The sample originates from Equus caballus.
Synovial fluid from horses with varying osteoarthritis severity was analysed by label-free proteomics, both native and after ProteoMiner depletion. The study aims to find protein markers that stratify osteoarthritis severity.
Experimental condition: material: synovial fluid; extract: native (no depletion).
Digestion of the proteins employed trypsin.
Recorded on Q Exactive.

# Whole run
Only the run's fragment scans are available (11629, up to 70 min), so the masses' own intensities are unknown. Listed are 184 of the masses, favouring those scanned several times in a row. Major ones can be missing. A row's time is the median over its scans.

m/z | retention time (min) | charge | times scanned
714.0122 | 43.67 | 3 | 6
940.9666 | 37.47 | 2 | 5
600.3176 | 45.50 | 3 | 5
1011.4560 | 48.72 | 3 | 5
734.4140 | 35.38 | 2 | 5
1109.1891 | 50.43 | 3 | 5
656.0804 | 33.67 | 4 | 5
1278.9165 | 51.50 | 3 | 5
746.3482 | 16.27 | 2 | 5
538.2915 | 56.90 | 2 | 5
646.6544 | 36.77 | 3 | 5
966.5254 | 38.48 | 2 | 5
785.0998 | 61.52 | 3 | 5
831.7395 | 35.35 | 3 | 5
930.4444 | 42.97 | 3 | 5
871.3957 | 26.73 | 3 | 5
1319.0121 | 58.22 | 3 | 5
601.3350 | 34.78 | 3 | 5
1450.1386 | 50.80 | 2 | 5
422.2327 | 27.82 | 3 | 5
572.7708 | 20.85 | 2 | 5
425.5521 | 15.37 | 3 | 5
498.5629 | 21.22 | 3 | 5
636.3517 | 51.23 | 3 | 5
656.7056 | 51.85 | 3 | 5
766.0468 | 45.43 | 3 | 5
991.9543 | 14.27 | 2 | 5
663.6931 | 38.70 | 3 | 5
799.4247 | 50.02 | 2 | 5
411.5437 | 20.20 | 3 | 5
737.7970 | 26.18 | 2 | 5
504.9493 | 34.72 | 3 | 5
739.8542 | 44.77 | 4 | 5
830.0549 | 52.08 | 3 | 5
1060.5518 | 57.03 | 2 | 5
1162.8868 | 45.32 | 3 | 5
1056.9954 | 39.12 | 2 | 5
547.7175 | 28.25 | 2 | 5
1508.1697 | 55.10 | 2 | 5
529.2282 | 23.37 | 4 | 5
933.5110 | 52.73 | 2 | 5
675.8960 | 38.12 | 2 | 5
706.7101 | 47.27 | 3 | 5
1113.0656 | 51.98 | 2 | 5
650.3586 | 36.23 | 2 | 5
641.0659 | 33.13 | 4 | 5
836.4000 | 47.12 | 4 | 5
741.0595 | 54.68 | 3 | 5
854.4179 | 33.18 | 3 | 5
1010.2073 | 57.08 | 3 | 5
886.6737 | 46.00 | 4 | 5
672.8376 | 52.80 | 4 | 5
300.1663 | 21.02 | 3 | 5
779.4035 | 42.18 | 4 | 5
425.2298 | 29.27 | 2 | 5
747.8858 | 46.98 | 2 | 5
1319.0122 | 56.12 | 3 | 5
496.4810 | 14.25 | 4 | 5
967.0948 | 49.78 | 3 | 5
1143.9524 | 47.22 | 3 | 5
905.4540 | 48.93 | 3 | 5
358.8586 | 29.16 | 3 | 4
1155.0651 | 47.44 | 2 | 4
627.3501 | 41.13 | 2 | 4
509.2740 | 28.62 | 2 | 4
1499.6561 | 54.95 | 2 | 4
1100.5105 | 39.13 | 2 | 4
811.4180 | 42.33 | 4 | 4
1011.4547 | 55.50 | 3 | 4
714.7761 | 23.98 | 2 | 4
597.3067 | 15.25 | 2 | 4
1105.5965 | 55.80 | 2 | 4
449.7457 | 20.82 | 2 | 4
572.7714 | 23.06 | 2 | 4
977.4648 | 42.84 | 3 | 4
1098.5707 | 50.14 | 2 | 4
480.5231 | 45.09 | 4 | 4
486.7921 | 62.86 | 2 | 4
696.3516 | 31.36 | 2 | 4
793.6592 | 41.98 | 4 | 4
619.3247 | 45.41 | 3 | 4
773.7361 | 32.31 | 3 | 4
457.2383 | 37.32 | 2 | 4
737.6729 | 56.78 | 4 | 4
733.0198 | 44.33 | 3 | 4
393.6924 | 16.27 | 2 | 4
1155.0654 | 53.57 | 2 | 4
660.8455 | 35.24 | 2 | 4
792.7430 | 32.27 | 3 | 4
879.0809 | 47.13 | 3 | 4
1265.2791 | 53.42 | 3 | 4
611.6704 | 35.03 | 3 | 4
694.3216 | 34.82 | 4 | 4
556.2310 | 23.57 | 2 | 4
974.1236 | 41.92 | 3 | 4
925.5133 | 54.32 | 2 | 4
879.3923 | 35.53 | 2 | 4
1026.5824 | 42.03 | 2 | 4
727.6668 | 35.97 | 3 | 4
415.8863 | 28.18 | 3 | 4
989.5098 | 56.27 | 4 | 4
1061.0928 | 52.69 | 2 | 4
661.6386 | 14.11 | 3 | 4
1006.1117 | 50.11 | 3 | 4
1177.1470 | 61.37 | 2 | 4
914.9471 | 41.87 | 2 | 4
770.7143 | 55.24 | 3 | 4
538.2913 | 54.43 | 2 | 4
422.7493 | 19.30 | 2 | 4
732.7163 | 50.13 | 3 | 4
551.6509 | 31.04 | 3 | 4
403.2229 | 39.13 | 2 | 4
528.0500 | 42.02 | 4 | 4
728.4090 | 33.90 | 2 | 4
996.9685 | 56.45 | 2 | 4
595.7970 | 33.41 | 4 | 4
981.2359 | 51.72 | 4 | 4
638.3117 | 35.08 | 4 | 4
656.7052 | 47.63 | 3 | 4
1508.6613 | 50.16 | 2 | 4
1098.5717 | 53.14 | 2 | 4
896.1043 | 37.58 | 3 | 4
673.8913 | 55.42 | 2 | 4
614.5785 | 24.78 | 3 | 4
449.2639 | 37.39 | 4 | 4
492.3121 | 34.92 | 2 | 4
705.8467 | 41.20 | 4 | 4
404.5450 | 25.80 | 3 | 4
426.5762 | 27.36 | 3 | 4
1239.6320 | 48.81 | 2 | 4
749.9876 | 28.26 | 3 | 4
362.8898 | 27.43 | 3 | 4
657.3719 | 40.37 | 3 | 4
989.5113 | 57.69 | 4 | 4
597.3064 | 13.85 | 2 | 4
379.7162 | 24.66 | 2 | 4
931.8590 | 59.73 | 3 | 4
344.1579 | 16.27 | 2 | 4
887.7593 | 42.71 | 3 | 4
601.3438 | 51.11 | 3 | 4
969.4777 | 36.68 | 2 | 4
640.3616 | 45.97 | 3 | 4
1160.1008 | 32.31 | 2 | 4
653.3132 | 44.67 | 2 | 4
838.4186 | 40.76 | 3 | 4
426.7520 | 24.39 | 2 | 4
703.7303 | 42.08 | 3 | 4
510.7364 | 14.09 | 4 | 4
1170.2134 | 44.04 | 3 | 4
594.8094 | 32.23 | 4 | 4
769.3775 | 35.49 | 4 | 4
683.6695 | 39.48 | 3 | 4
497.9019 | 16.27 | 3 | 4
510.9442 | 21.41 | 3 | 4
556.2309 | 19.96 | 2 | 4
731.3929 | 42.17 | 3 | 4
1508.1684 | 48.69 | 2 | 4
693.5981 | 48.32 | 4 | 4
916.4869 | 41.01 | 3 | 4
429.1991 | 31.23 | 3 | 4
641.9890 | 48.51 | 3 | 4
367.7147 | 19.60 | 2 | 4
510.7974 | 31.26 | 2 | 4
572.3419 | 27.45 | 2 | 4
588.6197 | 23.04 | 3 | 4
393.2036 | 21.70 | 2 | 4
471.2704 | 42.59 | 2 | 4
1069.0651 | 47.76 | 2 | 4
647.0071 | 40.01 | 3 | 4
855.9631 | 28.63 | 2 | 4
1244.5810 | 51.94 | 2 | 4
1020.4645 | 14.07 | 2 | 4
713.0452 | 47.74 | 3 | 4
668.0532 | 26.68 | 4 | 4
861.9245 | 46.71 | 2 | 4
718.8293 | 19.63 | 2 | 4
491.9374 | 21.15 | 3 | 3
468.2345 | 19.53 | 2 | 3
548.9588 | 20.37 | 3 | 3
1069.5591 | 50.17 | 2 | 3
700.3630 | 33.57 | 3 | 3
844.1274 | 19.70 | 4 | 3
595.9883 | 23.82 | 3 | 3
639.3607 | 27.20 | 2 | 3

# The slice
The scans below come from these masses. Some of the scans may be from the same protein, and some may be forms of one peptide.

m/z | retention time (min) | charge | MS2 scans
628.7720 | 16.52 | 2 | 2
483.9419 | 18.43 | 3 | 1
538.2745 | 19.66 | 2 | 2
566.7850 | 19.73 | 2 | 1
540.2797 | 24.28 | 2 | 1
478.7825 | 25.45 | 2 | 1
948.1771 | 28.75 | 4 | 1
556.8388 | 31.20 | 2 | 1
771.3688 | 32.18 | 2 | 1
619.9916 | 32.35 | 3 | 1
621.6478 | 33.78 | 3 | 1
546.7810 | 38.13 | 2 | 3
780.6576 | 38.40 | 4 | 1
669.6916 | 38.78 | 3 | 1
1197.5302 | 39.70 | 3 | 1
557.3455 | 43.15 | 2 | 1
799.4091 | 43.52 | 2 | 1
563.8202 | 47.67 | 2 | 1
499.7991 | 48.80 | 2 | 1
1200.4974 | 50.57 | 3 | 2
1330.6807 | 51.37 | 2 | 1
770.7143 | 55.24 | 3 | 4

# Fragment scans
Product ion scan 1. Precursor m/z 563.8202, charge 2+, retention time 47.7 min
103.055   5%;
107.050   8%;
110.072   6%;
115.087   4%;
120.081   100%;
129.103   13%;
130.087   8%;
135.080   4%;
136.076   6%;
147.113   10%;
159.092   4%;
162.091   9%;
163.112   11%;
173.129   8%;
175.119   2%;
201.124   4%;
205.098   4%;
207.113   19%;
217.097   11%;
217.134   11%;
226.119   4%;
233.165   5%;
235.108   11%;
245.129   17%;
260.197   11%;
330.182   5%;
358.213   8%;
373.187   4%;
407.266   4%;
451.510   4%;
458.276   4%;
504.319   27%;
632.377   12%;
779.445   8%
Rank 1: FSLFGAPFLK
Probability: 99%
Other candidates: none close
From: Carboxylic ester hydrolase (LOC100050685, A0A9L0SFT5)
Ions assigned: y1+ = 147.113; y2+ = 260.197; y3+ = 407.266; y4+ = 504.319; y6+ = 632.377; y7+ = 779.445; b2+ = 235.108; y1-H2O+ = 129.103; y1-NH3+ = 130.087; b2-H2O+ = 217.097; b3-H2O+ = 330.182; a2+ = 207.113; internal SL-CO = 173.129; internal SL = 201.124; internal FG = 205.098; internal PF-CO = 217.134; internal GAP = 226.119; internal PF = 245.129; internal PFL = 358.213; internal FGAP = 373.187; F immonium = 120.081

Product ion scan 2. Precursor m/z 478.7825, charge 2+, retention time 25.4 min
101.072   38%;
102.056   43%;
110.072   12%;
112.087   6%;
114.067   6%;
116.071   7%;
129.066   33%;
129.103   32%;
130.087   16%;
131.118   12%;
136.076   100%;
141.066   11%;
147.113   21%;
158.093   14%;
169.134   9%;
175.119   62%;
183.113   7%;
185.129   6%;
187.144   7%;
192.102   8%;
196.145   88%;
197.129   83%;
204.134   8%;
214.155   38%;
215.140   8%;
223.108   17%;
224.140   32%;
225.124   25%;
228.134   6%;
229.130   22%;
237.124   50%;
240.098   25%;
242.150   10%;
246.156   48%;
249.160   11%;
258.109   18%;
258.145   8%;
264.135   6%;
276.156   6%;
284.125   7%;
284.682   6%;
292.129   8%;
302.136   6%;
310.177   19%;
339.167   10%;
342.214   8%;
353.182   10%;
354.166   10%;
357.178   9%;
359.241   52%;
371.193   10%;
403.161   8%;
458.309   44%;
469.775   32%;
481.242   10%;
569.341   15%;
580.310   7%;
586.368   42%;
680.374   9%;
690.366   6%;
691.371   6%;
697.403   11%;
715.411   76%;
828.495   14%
Rank 1: QLEQVIAR
Probability: 99%
Other candidates: none close
From: Fibrinogen alpha chain (FGA, A0A3Q2HTG2)
Ions assigned: y1+ = 175.119; y2+ = 246.156; y3+ = 359.241; y4+ = 458.309; y5+ = 586.368; y6+ = 715.411; y7+ = 828.495; b2+ = 242.150; b3+ = 371.193; y1-NH3+ = 158.093; y2-NH3+ = 229.130; y3-NH3+ = 342.214; y5-NH3+ = 569.341; y6-H2O+ = 697.403; b2-H2O+ = 224.140; b2-NH3+ = 225.124; b3-H2O+ = 353.182; b3-NH3+ = 354.166; b4-H2O+ = 481.242; b5-H2O+ = 580.310; a1+ = 101.072; a2+ = 214.155; precursor-H2O++ = 469.775; internal IA = 185.129; internal QV = 228.134; internal EQ-H2O = 240.098; internal EQ = 258.109; internal EQV-H2O = 339.167; internal EQV = 357.178; E immonium = 102.056; R-NH3 immonium = 112.087

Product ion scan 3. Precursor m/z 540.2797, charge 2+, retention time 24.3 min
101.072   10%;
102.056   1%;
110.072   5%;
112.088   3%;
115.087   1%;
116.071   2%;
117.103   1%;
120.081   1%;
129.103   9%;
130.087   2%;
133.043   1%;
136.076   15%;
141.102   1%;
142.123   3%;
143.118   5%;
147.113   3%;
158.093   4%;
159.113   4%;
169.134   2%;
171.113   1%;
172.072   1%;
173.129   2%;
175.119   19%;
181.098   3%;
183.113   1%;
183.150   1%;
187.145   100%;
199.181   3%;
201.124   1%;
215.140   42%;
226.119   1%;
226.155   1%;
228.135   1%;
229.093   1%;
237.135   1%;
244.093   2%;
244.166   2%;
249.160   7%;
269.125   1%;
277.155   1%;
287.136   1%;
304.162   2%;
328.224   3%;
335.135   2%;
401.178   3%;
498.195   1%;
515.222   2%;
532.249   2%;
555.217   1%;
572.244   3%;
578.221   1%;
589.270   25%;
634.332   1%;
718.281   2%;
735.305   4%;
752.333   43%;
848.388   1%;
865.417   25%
Rank 1: unknown

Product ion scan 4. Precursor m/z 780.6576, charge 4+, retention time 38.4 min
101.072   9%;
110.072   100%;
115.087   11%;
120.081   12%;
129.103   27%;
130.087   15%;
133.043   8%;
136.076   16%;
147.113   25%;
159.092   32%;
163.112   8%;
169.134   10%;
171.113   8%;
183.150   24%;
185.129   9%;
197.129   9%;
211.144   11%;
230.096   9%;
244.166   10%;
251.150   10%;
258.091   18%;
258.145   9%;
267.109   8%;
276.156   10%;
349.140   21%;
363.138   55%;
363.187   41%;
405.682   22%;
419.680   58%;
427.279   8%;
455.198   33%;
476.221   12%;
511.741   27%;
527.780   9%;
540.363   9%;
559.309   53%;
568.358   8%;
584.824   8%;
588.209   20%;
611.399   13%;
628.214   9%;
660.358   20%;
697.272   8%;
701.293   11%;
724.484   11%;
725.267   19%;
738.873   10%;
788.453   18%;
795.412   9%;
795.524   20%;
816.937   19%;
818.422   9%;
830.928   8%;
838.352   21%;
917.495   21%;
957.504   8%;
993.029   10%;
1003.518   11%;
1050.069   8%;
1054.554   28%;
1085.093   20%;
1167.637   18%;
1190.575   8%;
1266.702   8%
Rank 1: LPC[Carbamidomethyl]SENHLALALNRLC[Trioxidation]VLHEKTPVSEK
Probability: 85%
Other candidates: other [15%]
From: Albumin (ALB, P35747)
Ions assigned: y1+ = 147.113; y2+ = 276.156; y3+ = 363.187; y5+ = 559.309; y6+ = 660.358; y7+ = 788.453; y8+ = 917.495; y9+ = 1054.554; y9++ = 527.780; y10+ = 1167.637; y11+ = 1266.702; y16++ = 957.504; y17++ = 993.029; y19++ = 1085.093; b2+ = 211.144; b6+ = 701.293; b7+ = 838.352; b7++ = 419.680; b8++ = 476.221; b9++ = 511.741; b14++ = 795.412; y1-H2O+ = 129.103; y1-NH3+ = 130.087; y2-H2O+ = 258.145; a2+ = 183.150; internal PV-CO = 169.134; internal LA = 185.129; internal PV = 197.129; internal PC[Carbamidomethyl]-CO = 230.096; internal HL = 251.150; internal PC[Carbamidomethyl] = 258.091; internal HE = 267.109; internal PC[Carbamidomethyl]SEN = 588.209; internal PC[Carbamidomethyl]SENH = 725.267; H immonium = 110.072; C(cam) immonium = 133.043

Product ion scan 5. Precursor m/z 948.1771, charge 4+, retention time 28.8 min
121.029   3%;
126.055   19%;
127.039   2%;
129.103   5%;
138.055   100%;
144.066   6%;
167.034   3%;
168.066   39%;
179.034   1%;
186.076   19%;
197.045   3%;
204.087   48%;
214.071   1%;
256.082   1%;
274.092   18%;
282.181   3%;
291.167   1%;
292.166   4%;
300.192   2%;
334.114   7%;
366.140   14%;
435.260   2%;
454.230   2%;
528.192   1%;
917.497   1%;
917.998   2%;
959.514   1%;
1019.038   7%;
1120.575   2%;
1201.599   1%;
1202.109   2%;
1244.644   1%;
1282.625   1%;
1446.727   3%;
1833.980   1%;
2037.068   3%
Rank 1: unidentified

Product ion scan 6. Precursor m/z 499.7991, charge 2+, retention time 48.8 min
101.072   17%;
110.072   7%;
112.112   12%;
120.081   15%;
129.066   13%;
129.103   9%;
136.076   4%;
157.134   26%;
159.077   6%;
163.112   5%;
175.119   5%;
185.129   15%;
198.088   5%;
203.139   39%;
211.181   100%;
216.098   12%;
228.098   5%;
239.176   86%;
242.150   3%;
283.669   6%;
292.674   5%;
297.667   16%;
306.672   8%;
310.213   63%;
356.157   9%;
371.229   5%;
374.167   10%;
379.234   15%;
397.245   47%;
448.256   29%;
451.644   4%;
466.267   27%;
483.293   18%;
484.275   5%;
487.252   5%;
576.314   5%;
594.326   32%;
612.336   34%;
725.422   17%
Rank 1: [Delta:H(2)C(2)]-LVASSQLALA
Probability: 90%
Other candidates: none close
From: Albumin (ALB, P35747)
Ions assigned: y2+ = 203.139; b2+ = 239.176; b3+ = 310.213; b4+ = 397.245; b5+ = 484.275; b6+ = 612.336; b7+ = 725.422; y2-H2O+ = 185.129; b4-H2O+ = 379.234; b5-H2O+ = 466.267; b6-H2O+ = 594.326; a1+ = 112.112; a2+ = 211.181; internal AS = 159.077; internal SQ-H2O = 198.088; internal SQ = 216.098; internal QL = 242.150; internal ASSQ = 374.167; Q immonium = 101.072

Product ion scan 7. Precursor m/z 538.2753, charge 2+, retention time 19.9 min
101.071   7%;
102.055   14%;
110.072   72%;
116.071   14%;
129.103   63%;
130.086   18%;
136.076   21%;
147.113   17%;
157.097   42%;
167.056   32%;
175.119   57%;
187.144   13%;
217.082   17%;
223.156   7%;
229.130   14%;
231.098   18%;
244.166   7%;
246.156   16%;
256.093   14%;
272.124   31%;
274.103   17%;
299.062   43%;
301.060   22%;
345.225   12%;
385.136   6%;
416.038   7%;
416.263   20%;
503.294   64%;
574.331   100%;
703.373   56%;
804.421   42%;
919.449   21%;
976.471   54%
Rank 1: VGDTEASAVAR
Probability: 99%
Other candidates: none close
From: Alpha-1-B glycoprotein (A1BG, F6VJR6)
Ions assigned: y1+ = 175.119; y2+ = 246.156; y3+ = 345.225; y4+ = 416.263; y5+ = 503.294; y6+ = 574.331; y7+ = 703.373; y8+ = 804.421; y9+ = 919.449; y10+ = 976.471; b2+ = 157.097; b3+ = 272.124; y2-NH3+ = 229.130; a2+ = 129.103; internal DT = 217.082; internal TE = 231.098; internal GDT-H2O = 256.093; internal GDT = 274.103; E immonium = 102.055

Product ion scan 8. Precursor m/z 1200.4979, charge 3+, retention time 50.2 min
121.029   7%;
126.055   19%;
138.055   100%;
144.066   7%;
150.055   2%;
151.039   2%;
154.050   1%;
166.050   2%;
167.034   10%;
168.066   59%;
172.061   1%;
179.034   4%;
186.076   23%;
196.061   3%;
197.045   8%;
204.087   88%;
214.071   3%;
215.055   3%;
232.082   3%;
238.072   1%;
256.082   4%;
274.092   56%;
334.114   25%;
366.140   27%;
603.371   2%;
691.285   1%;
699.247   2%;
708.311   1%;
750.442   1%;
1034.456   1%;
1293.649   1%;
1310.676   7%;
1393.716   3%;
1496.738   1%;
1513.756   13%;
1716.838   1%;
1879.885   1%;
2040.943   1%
Rank 1: none found

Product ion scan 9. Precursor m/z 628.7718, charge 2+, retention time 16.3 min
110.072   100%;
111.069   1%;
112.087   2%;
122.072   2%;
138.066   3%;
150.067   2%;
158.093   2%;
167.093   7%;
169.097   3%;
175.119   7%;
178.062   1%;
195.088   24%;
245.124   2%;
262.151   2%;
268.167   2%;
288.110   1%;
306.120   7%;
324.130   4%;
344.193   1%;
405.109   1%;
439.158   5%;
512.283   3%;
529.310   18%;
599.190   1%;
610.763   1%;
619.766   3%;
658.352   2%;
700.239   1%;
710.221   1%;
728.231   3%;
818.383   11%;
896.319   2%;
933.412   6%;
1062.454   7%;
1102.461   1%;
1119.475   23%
Rank 1: HGEDC[Carbamidomethyl]EPAVSR
Probability: 99%
Other candidates: none close
From: Histidine-rich glycoprotein (hrg, A0A915VF08)
Ions assigned: y1+ = 175.119; y2+ = 262.151; y5+ = 529.310; y6+ = 658.352; y7+ = 818.383; y8+ = 933.412; y9+ = 1062.454; y10+ = 1119.475; b2+ = 195.088; b3+ = 324.130; b4+ = 439.158; b5+ = 599.190; b6+ = 728.231; b8+ = 896.319; y1-NH3+ = 158.093; y2-NH3+ = 245.124; y3-NH3+ = 344.193; y5-NH3+ = 512.283; b3-H2O+ = 306.120; b6-H2O+ = 710.221; a2+ = 167.093; a6+ = 700.239; precursor-H2O++ = 619.766; internal PA = 169.097; internal PAV = 268.167; internal EDC[Carbamidomethyl] = 405.109; H immonium = 110.072; R-NH3 immonium = 112.087

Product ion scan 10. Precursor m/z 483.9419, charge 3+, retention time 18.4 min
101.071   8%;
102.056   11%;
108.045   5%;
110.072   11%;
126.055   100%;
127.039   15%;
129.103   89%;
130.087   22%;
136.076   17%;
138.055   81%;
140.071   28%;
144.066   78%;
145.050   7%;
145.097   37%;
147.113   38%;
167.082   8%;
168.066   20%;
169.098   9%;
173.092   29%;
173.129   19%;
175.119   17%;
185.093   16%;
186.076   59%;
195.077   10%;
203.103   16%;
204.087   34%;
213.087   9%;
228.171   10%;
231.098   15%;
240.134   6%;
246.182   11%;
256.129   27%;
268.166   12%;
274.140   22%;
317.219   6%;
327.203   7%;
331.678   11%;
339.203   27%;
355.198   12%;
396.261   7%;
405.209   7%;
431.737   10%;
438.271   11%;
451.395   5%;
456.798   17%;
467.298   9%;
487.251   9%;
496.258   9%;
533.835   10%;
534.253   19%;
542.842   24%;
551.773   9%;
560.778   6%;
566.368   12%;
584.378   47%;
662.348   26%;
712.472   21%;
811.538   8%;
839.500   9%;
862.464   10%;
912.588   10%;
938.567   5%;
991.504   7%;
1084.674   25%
Rank 1: TATVKPAVAVK and O-linked sugar of composition HexNAc1Hex1 (+365.132 Da), position not fixed by the fragments
Probability: 90%
Other candidates: none close
From: Collagen alpha-3(VI) chain (COL6A3, A0A5F5PTP6)
Ions assigned: y1+ = 147.113; y2+ = 246.182; y3+ = 317.219; y6+ = 584.378; y7+ = 712.472; y8+ = 811.538; y9+ = 912.588; y9++ = 456.798; b2+ = 173.092; b3+ = 274.140; b9+ = 839.500; b10+ = 938.567; y1-H2O+ = 129.103; y1-NH3+ = 130.087; y2-H2O+ = 228.171; b3-H2O+ = 256.129; b4-H2O+ = 355.198; a2+ = 145.097; HexNAc fragment = 138.055; HexNAc fragment = 144.066; HexNAc-2H2O = 168.066; HexNAc-H2O = 186.076; HexNAc = 204.087; Y0++ = 542.842; Y0+ = 1084.674; internal PA = 169.098; internal PAV = 268.166; internal PAVA = 339.203; internal VKPA = 396.261; internal PAVAV = 438.271

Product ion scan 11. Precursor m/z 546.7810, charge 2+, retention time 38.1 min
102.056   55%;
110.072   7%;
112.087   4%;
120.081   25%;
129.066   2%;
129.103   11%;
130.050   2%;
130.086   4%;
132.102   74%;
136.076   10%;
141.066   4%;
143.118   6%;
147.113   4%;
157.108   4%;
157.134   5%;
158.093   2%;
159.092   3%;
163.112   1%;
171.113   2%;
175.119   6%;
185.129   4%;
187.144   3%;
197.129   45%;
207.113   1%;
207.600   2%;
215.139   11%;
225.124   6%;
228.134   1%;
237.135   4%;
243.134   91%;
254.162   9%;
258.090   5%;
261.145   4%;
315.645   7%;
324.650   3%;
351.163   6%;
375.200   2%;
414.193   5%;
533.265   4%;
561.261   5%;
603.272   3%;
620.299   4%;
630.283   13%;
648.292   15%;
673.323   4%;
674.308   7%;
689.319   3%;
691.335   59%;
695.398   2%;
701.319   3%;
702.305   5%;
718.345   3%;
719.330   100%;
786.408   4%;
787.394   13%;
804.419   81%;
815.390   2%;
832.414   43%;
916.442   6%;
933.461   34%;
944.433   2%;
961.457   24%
Rank 1: RPC[Carbamidomethyl]FSALEL
Probability: 99%
Other candidates: none close
From: Albumin (ALB, P35747)
Ions assigned: y1+ = 132.102; y2+ = 261.145; b2+ = 254.162; b3+ = 414.193; b4+ = 561.261; b5+ = 648.292; b5++ = 324.650; b6+ = 719.330; b7+ = 832.414; b8+ = 961.457; y2-H2O+ = 243.134; b2-NH3+ = 237.135; b5-H2O+ = 630.283; b5-H2O++ = 315.645; b6-H2O+ = 701.319; b6-NH3+ = 702.305; b6-H2O++ = 351.163; b7-NH3+ = 815.390; b8-NH3+ = 944.433; a4+ = 533.265; a5+ = 620.299; a6+ = 691.335; a7+ = 804.419; a8+ = 933.461; internal AL-CO = 157.134; internal AL = 185.129; internal PC[Carbamidomethyl] = 258.090; E immonium = 102.056; R-NH3 immonium = 112.087; F immonium = 120.081

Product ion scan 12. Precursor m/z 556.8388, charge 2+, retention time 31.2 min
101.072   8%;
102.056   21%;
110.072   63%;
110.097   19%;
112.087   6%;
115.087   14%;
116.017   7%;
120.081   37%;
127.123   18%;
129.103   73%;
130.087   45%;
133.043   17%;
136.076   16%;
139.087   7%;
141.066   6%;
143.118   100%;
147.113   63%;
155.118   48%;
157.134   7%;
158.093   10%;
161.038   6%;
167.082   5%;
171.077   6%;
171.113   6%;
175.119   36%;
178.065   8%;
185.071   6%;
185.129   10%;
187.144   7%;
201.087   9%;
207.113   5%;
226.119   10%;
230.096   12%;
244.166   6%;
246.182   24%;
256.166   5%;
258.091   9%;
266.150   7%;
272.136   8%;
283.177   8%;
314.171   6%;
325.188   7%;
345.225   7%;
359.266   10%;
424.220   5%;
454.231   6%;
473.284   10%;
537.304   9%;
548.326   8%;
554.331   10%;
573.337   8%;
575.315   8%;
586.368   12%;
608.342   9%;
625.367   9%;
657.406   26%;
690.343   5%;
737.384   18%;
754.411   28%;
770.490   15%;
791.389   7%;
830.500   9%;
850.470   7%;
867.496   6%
Rank 1: [Delta:H(2)C(2)]-KQSALAELVK
Probability: 80%
Other candidates: other [20%]
From: Albumin (ALB, P35747), if the peptide is right
Ions assigned: y1+ = 147.113; y2+ = 246.182; y3+ = 359.266; y8+ = 830.500; b1+ = 155.118; b2+ = 283.177; b5+ = 554.331; b6+ = 625.367; b7+ = 754.411; b8+ = 867.496; y1-H2O+ = 129.103; y1-NH3+ = 130.087; b2-NH3+ = 266.150; b4-NH3+ = 424.220; b5-NH3+ = 537.304; b6-NH3+ = 608.342; b7-NH3+ = 737.384; b8-NH3+ = 850.470; a1+ = 127.123; precursor-NH3++ = 548.326; internal ALA = 256.166; internal LAE = 314.171; Q immonium = 101.072; E immonium = 102.056

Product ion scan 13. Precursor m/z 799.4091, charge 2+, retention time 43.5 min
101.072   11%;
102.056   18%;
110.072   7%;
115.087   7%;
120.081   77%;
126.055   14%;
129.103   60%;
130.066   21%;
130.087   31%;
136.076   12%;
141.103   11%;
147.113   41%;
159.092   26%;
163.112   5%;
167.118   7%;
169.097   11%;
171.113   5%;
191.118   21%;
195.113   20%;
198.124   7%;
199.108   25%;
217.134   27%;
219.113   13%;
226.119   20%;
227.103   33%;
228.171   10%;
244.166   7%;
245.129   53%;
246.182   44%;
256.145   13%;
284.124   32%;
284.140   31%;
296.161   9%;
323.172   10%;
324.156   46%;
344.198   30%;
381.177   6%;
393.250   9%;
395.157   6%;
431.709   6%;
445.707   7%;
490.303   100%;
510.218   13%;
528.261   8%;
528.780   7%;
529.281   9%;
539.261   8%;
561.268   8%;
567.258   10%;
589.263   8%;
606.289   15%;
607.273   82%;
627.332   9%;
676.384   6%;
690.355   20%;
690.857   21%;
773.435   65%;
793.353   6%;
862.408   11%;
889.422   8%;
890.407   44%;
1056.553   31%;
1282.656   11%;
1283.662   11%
Rank 1: FAPPQ[Deamidated]PADPWPFVK
Probability: 95%
Other candidates: none close
From: Carboxylic ester hydrolase (LOC100050685, A0A9L0SFT5)
Ions assigned: y1+ = 147.113; y2+ = 246.182; y3+ = 393.250; y4+ = 490.303; y5+ = 676.384; y6+ = 773.435; y9+ = 1056.553; y9++ = 528.780; y11+ = 1282.656; y12++ = 690.355; b2+ = 219.113; y1-H2O+ = 129.103; y1-NH3+ = 130.087; y2-H2O+ = 228.171; a2+ = 191.118; internal PAD = 284.124; internal PPQ[Deamidated] = 324.156; internal PFV = 344.198; internal PADP = 381.177; internal PQ[Deamidated]PAD = 510.218; internal PWPF = 528.261; internal PADPW = 567.258; internal PPQ[Deamidated]PAD = 607.273; internal PWPFV = 627.332; F immonium = 120.081; W immonium = 159.092; y9++ 13C = 529.281; y12++ 13C = 690.857; y11+ 13C = 1283.662

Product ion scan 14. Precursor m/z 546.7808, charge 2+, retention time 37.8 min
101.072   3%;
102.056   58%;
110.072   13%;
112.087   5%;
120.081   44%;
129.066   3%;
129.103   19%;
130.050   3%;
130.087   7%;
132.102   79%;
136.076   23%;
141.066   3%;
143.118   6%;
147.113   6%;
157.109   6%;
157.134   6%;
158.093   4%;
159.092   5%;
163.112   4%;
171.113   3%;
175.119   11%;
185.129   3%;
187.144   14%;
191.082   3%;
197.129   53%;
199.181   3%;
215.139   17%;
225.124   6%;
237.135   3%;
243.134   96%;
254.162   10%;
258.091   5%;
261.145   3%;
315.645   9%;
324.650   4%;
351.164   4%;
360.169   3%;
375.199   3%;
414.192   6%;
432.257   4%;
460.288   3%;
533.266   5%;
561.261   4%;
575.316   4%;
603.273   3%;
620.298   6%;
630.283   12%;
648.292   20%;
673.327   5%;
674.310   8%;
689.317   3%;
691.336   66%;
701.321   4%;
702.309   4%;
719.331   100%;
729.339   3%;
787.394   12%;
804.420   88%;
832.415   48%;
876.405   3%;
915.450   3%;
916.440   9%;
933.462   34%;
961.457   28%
The same precursor as scan 11 and at about the same time. The peaks in common include that scan's b4+, b5+, b5++, b6+, b7+, b8+, y1+ and y2+.
Rank 1: RPC[Carbamidomethyl]FSALEL
Probability: 99%
Other candidates: none close
From: Albumin (ALB, P35747)
Ions assigned: y1+ = 132.102; y2+ = 261.145; b2+ = 254.162; b3+ = 414.192; b4+ = 561.261; b5+ = 648.292; b5++ = 324.650; b6+ = 719.331; b6++ = 360.169; b7+ = 832.415; b8+ = 961.457; y2-H2O+ = 243.134; b2-NH3+ = 237.135; b5-H2O+ = 630.283; b5-H2O++ = 315.645; b6-H2O+ = 701.321; b6-NH3+ = 702.309; b6-H2O++ = 351.164; a4+ = 533.266; a5+ = 620.298; a6+ = 691.336; a7+ = 804.420; a8+ = 933.462; internal AL-CO = 157.134; internal AL = 185.129; internal PC[Carbamidomethyl] = 258.091; E immonium = 102.056; R-NH3 immonium = 112.087; F immonium = 120.081

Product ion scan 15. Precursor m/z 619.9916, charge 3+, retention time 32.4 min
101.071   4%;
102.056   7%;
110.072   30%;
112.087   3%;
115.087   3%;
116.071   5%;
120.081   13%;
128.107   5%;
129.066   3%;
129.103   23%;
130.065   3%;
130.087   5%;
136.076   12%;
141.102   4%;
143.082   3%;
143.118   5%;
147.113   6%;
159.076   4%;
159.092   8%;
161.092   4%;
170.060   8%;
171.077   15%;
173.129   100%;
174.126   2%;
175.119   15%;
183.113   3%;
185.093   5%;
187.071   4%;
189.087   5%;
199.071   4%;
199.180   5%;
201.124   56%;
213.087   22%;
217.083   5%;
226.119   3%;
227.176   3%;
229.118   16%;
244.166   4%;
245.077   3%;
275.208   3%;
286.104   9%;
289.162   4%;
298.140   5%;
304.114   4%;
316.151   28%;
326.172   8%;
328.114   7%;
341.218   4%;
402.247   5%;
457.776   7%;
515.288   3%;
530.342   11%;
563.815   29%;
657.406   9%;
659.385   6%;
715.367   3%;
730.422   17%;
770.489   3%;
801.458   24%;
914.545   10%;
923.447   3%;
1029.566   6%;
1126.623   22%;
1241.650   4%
Rank 1: SLDLSTDPDLAAEKINR
Probability: 99%
Other candidates: none close
From: Angiotensinogen (AGT, F6W4R2)
Ions assigned: y1+ = 175.119; y2+ = 289.162; y3+ = 402.247; y4+ = 530.342; y5+ = 659.385; y6+ = 730.422; y7+ = 801.458; y8+ = 914.545; y8++ = 457.776; y9+ = 1029.566; y9++ = 515.288; y10+ = 1126.623; y10++ = 563.815; y11+ = 1241.650; y13++ = 715.367; b2+ = 201.124; b3+ = 316.151; b2-H2O+ = 183.113; b3-H2O+ = 298.140; a2+ = 173.129; internal AA-CO = 115.087; internal AA = 143.082; internal ST-CO = 161.092; internal ST-H2O = 171.077; internal DP-CO = 185.093; internal ST = 189.087; internal TD-H2O = 199.071; internal DP = 213.087; internal TD = 217.083; internal LD = 229.118; internal STD-H2O = 286.104; internal STD = 304.114; internal PDL = 326.172; internal DPD = 328.114; E immonium = 102.056; R-NH3 immonium = 112.087

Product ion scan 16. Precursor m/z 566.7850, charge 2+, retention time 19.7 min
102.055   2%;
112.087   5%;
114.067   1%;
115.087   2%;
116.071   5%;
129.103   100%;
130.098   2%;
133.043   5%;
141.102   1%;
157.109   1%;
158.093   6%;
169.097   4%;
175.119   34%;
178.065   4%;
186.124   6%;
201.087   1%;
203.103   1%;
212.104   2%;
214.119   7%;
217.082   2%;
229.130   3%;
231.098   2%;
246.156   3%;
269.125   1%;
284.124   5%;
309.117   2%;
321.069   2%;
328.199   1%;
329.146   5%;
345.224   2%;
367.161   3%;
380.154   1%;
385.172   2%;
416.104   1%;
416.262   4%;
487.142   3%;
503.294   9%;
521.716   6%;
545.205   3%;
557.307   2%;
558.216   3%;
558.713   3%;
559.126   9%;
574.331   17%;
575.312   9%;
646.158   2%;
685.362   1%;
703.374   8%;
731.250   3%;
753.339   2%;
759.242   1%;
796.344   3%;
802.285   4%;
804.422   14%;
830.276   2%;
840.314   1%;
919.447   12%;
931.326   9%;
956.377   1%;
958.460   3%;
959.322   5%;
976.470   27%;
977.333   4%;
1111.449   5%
Against scan 7, the neutral mass is about 57.02 Da heavier. The peaks in common include that scan's y3+, y4+, y5+, y6+, y7+, y8+, y9+ and y10+. Shifted by that mass: scan 7's b2+ to 214.119, b3+ to 329.146.
Rank 1: [Carbamidomethyl]-VGDTEASAVAR
Probability: 85%
Other candidates: other [15%]
From: Alpha-1-B glycoprotein (A1BG, F6VJR6)
Ions assigned: y1+ = 175.119; y2+ = 246.156; y3+ = 345.224; y4+ = 416.262; y5+ = 503.294; y6+ = 574.331; y7+ = 703.374; y8+ = 804.422; y9+ = 919.447; y10+ = 976.470; b2+ = 214.119; b3+ = 329.146; y1-H2O+ = 157.109; y1-NH3+ = 158.093; y2-NH3+ = 229.130; y3-NH3+ = 328.199; y6-NH3+ = 557.307; y7-H2O+ = 685.362; a1+ = 129.103; a2+ = 186.124; internal EA = 201.087; internal TE-CO = 203.103; internal DT = 217.082; internal TE = 231.098; E immonium = 102.055; R-NH3 immonium = 112.087

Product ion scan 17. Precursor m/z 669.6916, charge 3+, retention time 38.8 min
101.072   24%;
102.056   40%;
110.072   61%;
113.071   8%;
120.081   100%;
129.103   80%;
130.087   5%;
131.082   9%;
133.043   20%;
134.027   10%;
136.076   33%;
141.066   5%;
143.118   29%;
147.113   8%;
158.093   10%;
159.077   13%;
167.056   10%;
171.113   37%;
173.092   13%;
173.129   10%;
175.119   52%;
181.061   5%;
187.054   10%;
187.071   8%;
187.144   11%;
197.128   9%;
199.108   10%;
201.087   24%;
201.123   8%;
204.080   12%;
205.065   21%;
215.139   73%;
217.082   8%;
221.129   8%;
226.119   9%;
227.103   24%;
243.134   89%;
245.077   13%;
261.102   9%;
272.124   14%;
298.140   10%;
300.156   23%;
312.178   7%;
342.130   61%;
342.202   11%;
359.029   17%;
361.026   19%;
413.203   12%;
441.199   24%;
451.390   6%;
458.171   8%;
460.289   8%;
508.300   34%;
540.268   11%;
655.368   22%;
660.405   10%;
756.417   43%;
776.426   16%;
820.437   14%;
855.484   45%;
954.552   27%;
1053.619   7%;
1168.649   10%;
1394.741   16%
Rank 1: LEVAEAPEDVVVTFPVHR
Probability: 99%
Other candidates: none close
From: Alpha-1-B glycoprotein (A1BG, F6VJR6)
Ions assigned: y1+ = 175.119; y2+ = 312.178; y4+ = 508.300; y5+ = 655.368; y6+ = 756.417; y7+ = 855.484; y8+ = 954.552; y9+ = 1053.619; y10+ = 1168.649; y12+ = 1394.741; b2+ = 243.134; b3+ = 342.202; y1-NH3+ = 158.093; a2+ = 215.139; internal VA-CO = 143.118; internal VA = 171.113; internal AE-CO = 173.092; internal VT-CO = 173.129; internal PV = 197.128; internal PE-CO = 199.108; internal AE = 201.087; internal VT = 201.123; internal ED-CO = 217.082; internal PE = 227.103; internal ED = 245.077; internal AEA = 272.124; internal EAP = 298.140; internal EVA = 300.156; internal PED = 342.130; internal PEDV = 441.199; internal PEDVV = 540.268; E immonium = 102.056; H immonium = 110.072; F immonium = 120.081

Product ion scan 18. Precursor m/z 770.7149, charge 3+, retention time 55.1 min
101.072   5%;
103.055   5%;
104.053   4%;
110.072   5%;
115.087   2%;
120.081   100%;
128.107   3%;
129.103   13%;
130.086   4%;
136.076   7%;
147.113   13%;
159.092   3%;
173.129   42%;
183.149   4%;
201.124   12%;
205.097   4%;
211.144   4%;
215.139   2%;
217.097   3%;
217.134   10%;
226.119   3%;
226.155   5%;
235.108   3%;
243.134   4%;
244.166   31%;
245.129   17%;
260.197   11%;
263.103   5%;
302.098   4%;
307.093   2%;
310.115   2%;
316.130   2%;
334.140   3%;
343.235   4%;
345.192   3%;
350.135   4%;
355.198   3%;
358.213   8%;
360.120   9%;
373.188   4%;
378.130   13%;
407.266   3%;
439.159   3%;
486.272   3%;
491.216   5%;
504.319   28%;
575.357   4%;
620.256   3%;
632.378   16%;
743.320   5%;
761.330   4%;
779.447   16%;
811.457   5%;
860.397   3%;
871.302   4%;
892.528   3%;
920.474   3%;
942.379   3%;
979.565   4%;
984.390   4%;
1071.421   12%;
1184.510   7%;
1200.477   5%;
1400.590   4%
Compared with scan 1, the neutral mass is about 1183.50 Da heavier. Recurring here: that scan's y1+, y2+, y3+, y4+, y6+ and y7+.
Rank 1: TVMWDHGDELFSLFGAPFLK
Probability: 99%
Other candidates: none close
From: Carboxylic ester hydrolase (LOC100050685, A0A9L0SFT5)
Ions assigned: y1+ = 147.113; y2+ = 260.197; y3+ = 407.266; y4+ = 504.319; y5+ = 575.357; y6+ = 632.378; y7+ = 779.447; y8+ = 892.528; y9+ = 979.565; b2+ = 201.124; b8+ = 942.379; b9+ = 1071.421; b10+ = 1184.510; y1-H2O+ = 129.103; y1-NH3+ = 130.086; b12-H2O+ = 1400.590; a2+ = 173.129; internal FG = 205.097; internal EL-CO = 215.139; internal FS-H2O = 217.097; internal PF-CO = 217.134; internal GAP = 226.119; internal FS = 235.108; internal EL = 243.134; internal PF = 245.129; internal GDE = 302.098; internal DHG = 310.115; internal PFL = 358.213; internal FGAP = 373.188; internal HGDE = 439.159; M immonium = 104.053; H immonium = 110.072; F immonium = 120.081; W immonium = 159.092

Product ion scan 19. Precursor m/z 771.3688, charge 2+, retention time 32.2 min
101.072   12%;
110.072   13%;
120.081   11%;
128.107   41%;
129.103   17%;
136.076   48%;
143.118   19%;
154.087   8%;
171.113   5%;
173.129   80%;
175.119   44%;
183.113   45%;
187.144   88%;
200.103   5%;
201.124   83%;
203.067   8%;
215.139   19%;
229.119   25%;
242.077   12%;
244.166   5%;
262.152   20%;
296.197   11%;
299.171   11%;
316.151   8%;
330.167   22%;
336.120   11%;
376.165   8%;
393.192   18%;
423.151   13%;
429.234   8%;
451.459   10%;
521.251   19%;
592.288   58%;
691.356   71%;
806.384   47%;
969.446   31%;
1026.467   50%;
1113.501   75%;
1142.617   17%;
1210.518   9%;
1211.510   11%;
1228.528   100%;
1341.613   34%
Rank 1: VTIDSGYDVAQMSR
Probability: 99%
Other candidates: none close
From: Chitinase-3-like protein 1 (CHI3L1, A0A3Q2LG11)
Ions assigned: y1+ = 175.119; y2+ = 262.152; y3+ = 393.192; y4+ = 521.251; y5+ = 592.288; y6+ = 691.356; y7+ = 806.384; y8+ = 969.446; y9+ = 1026.467; y10+ = 1113.501; y11+ = 1228.528; y12+ = 1341.613; b2+ = 201.124; b4+ = 429.234; y3-NH3+ = 376.165; y11-H2O+ = 1210.518; y11-NH3+ = 1211.510; b2-H2O+ = 183.113; b3-H2O+ = 296.197; a2+ = 173.129; internal VA-CO = 143.118; internal VA = 171.113; internal TI-CO = 187.144; internal AQ = 200.103; internal DS = 203.067; internal TI = 215.139; internal ID = 229.119; internal VAQ = 299.171; internal IDS = 316.151; internal TID = 330.167; internal GYD = 336.120; internal DSGY = 423.151; Q immonium = 101.072; Y immonium = 136.076

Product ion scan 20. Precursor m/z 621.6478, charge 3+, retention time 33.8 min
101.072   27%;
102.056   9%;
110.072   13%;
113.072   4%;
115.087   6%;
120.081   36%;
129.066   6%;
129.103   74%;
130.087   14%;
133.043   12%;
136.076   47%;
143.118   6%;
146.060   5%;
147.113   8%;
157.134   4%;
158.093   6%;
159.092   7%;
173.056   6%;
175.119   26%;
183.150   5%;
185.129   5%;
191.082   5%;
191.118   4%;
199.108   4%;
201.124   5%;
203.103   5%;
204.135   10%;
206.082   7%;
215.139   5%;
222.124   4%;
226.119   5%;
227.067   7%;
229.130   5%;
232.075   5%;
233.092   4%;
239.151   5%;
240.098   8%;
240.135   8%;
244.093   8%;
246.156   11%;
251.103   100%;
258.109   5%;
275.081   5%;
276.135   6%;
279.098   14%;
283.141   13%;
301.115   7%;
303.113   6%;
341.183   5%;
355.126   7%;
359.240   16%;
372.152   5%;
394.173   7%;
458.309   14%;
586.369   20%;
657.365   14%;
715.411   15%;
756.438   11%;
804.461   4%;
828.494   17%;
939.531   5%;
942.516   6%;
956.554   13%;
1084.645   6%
Against scan 2, the neutral mass is about 906.37 Da heavier. Shared peaks include that scan's y1+, y2+, y3+, y4+, y5+, y6+ and y7+.
Rank 1: DYEDQQKQLEQVIAR
Probability: 99%
Other candidates: none close
From: Fibrinogen alpha chain (FGA, A0A3Q2HTG2)
Ions assigned: y1+ = 175.119; y2+ = 246.156; y3+ = 359.240; y4+ = 458.309; y5+ = 586.369; y6+ = 715.411; y7+ = 828.494; y8+ = 956.554; y9+ = 1084.645; b2+ = 279.098; y1-NH3+ = 158.093; y2-NH3+ = 229.130; y8-NH3+ = 939.531; a2+ = 251.103; internal IA-CO = 157.134; internal IA = 185.129; internal EQ-H2O = 240.098; internal DQ = 244.093; internal EQ = 258.109; internal DQQ = 372.152; Q immonium = 101.072; E immonium = 102.056; Y immonium = 136.076

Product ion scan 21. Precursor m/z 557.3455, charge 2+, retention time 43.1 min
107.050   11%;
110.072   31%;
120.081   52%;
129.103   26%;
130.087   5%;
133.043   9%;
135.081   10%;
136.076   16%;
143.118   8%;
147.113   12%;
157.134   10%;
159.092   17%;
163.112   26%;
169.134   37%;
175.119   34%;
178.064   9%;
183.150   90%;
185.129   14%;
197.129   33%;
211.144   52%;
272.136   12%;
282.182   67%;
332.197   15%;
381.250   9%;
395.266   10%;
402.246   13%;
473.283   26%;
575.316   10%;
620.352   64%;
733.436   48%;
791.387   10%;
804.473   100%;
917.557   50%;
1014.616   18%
Rank 1: VPLALFALNR
Probability: 99%
Other candidates: none close
From: Xaa-Pro dipeptidase (PEPD, A0A9L0TT35)
Ions assigned: y1+ = 175.119; y3+ = 402.246; y4+ = 473.283; y5+ = 620.352; y6+ = 733.436; y7+ = 804.473; y8+ = 917.557; y9+ = 1014.616; b2+ = 197.129; b4+ = 381.250; y2-NH3+ = 272.136; a2+ = 169.134; internal LA-CO = 157.134; internal PL-CO = 183.150; internal LA = 185.129; internal PL = 211.144; internal PLA = 282.182; internal ALF = 332.197; internal PLAL = 395.266; F immonium = 120.081

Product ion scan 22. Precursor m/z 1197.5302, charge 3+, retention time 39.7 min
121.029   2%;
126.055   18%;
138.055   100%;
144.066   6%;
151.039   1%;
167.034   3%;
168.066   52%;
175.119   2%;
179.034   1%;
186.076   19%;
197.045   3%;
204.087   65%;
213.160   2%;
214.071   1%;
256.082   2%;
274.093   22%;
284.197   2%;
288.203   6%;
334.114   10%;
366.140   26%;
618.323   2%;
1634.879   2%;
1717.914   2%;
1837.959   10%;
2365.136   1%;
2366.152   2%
Rank 1: VLAITYLNESQDLR with an N-glycan of about 1956 Da, composition not settled
Probability: 90%
Other candidates: none close
From: Histidine-rich glycoprotein (hrg, A0A915VF08)
Ions assigned: y1+ = 175.119; y2+ = 288.203; y5+ = 618.323; b2+ = 213.160; b3+ = 284.197; HexNAc fragment = 138.055; HexNAc fragment = 144.066; HexNAc-2H2O = 168.066; HexNAc-H2O = 186.076; HexNAc = 204.087; HexHexNAc = 366.140; Y0+ = 1634.879; Y1+ = 1837.959; Y4+ = 2365.136; Y4+ 13C = 2366.152

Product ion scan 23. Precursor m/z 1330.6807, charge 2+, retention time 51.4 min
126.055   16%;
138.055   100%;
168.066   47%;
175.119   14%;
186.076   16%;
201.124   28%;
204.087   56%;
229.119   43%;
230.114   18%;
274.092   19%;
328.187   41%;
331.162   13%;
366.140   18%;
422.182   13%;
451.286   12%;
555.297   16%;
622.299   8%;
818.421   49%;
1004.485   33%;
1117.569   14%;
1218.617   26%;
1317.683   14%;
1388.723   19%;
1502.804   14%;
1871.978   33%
Rank 1: DIVMTQTPLC[Carbamidomethyl]LAVTLGEPVSISC[Carbamidomethyl]R
Probability: 99%
Other candidates: none close
From: Ig-like domain-containing protein (A0A3Q2GTT0)
Ions assigned: y1+ = 175.119; y3+ = 422.182; y5+ = 622.299; y7+ = 818.421; y9+ = 1004.485; y10+ = 1117.569; y11+ = 1218.617; y12+ = 1317.683; y13+ = 1388.723; y17+ = 1871.978; b2+ = 229.119; b3+ = 328.187; a2+ = 201.124; internal TQ = 230.114; internal TQT = 331.162; internal PLC[Carbamidomethyl]LA = 555.297

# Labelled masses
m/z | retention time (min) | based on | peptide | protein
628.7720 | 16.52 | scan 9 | HGEDC[Carbamidomethyl]EPAVSR | hrg
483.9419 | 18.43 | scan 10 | TATVKPAVAVK, carrying O-linked sugar of composition HexNAc1Hex1 (+365.132 Da) at an undetermined site | COL6A3
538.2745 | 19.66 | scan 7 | VGDTEASAVAR | A1BG
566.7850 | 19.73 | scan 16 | [Carbamidomethyl]-VGDTEASAVAR | A1BG
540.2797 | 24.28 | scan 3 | unknown | -
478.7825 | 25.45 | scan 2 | QLEQVIAR | FGA
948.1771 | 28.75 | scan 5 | unknown | -
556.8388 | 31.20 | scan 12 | [Delta:H(2)C(2)]-KQSALAELVK (uncertain) | ALB, if the peptide is right
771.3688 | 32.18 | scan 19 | VTIDSGYDVAQMSR | CHI3L1
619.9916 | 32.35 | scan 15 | SLDLSTDPDLAAEKINR | AGT
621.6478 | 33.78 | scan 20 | DYEDQQKQLEQVIAR | FGA
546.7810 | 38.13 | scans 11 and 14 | RPC[Carbamidomethyl]FSALEL | ALB
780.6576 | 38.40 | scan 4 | LPC[Carbamidomethyl]SENHLALALNRLC[Trioxidation]VLHEKTPVSEK | ALB
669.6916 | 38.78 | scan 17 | LEVAEAPEDVVVTFPVHR | A1BG
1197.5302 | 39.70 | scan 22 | VLAITYLNESQDLR carrying about 1956 Da of N-glycan of unsettled composition | hrg
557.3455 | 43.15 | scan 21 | VPLALFALNR | PEPD
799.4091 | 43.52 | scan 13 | FAPPQ[Deamidated]PADPWPFVK | Carboxylic ester hydrolase (A0A9L0SFT5)
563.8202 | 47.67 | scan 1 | FSLFGAPFLK | Carboxylic ester hydrolase (A0A9L0SFT5)
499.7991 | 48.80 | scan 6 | [Delta:H(2)C(2)]-LVASSQLALA | ALB
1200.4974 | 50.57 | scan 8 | unknown | -
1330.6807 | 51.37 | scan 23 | DIVMTQTPLC[Carbamidomethyl]LAVTLGEPVSISC[Carbamidomethyl]R | Ig-like domain-containing protein (A0A3Q2GTT0)
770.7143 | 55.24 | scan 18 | TVMWDHGDELFSLFGAPFLK | Carboxylic ester hydrolase (A0A9L0SFT5)

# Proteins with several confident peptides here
- Scans 1, 13 and 18: 3 peptides of Carboxylic ester hydrolase (LOC100050685, A0A9L0SFT5). These scans cover residues 66-79 and 449-468 of its 550 residues.
- Scans 2 and 20: 2 peptides of Fibrinogen alpha chain (FGA, A0A3Q2HTG2). These scans cover residues 193-207 of its 733 residues.
- Scans 4, 6, 11 and 14: 3 peptides of Albumin (ALB, P35747). These scans cover residues 469-495, 508-516 and 598-607 of its 607 residues. Scan 12 may belong here too.
- Scans 7, 16 and 17: 2 peptides of Alpha-1-B glycoprotein (A1BG, F6VJR6). These scans cover residues 162-179 and 447-457 of its 506 residues.
- Scans 9 and 22: 2 peptides of Histidine-rich glycoprotein (hrg, A0A915VF08). These scans cover residues 88-98 and 110-123 of its 509 residues.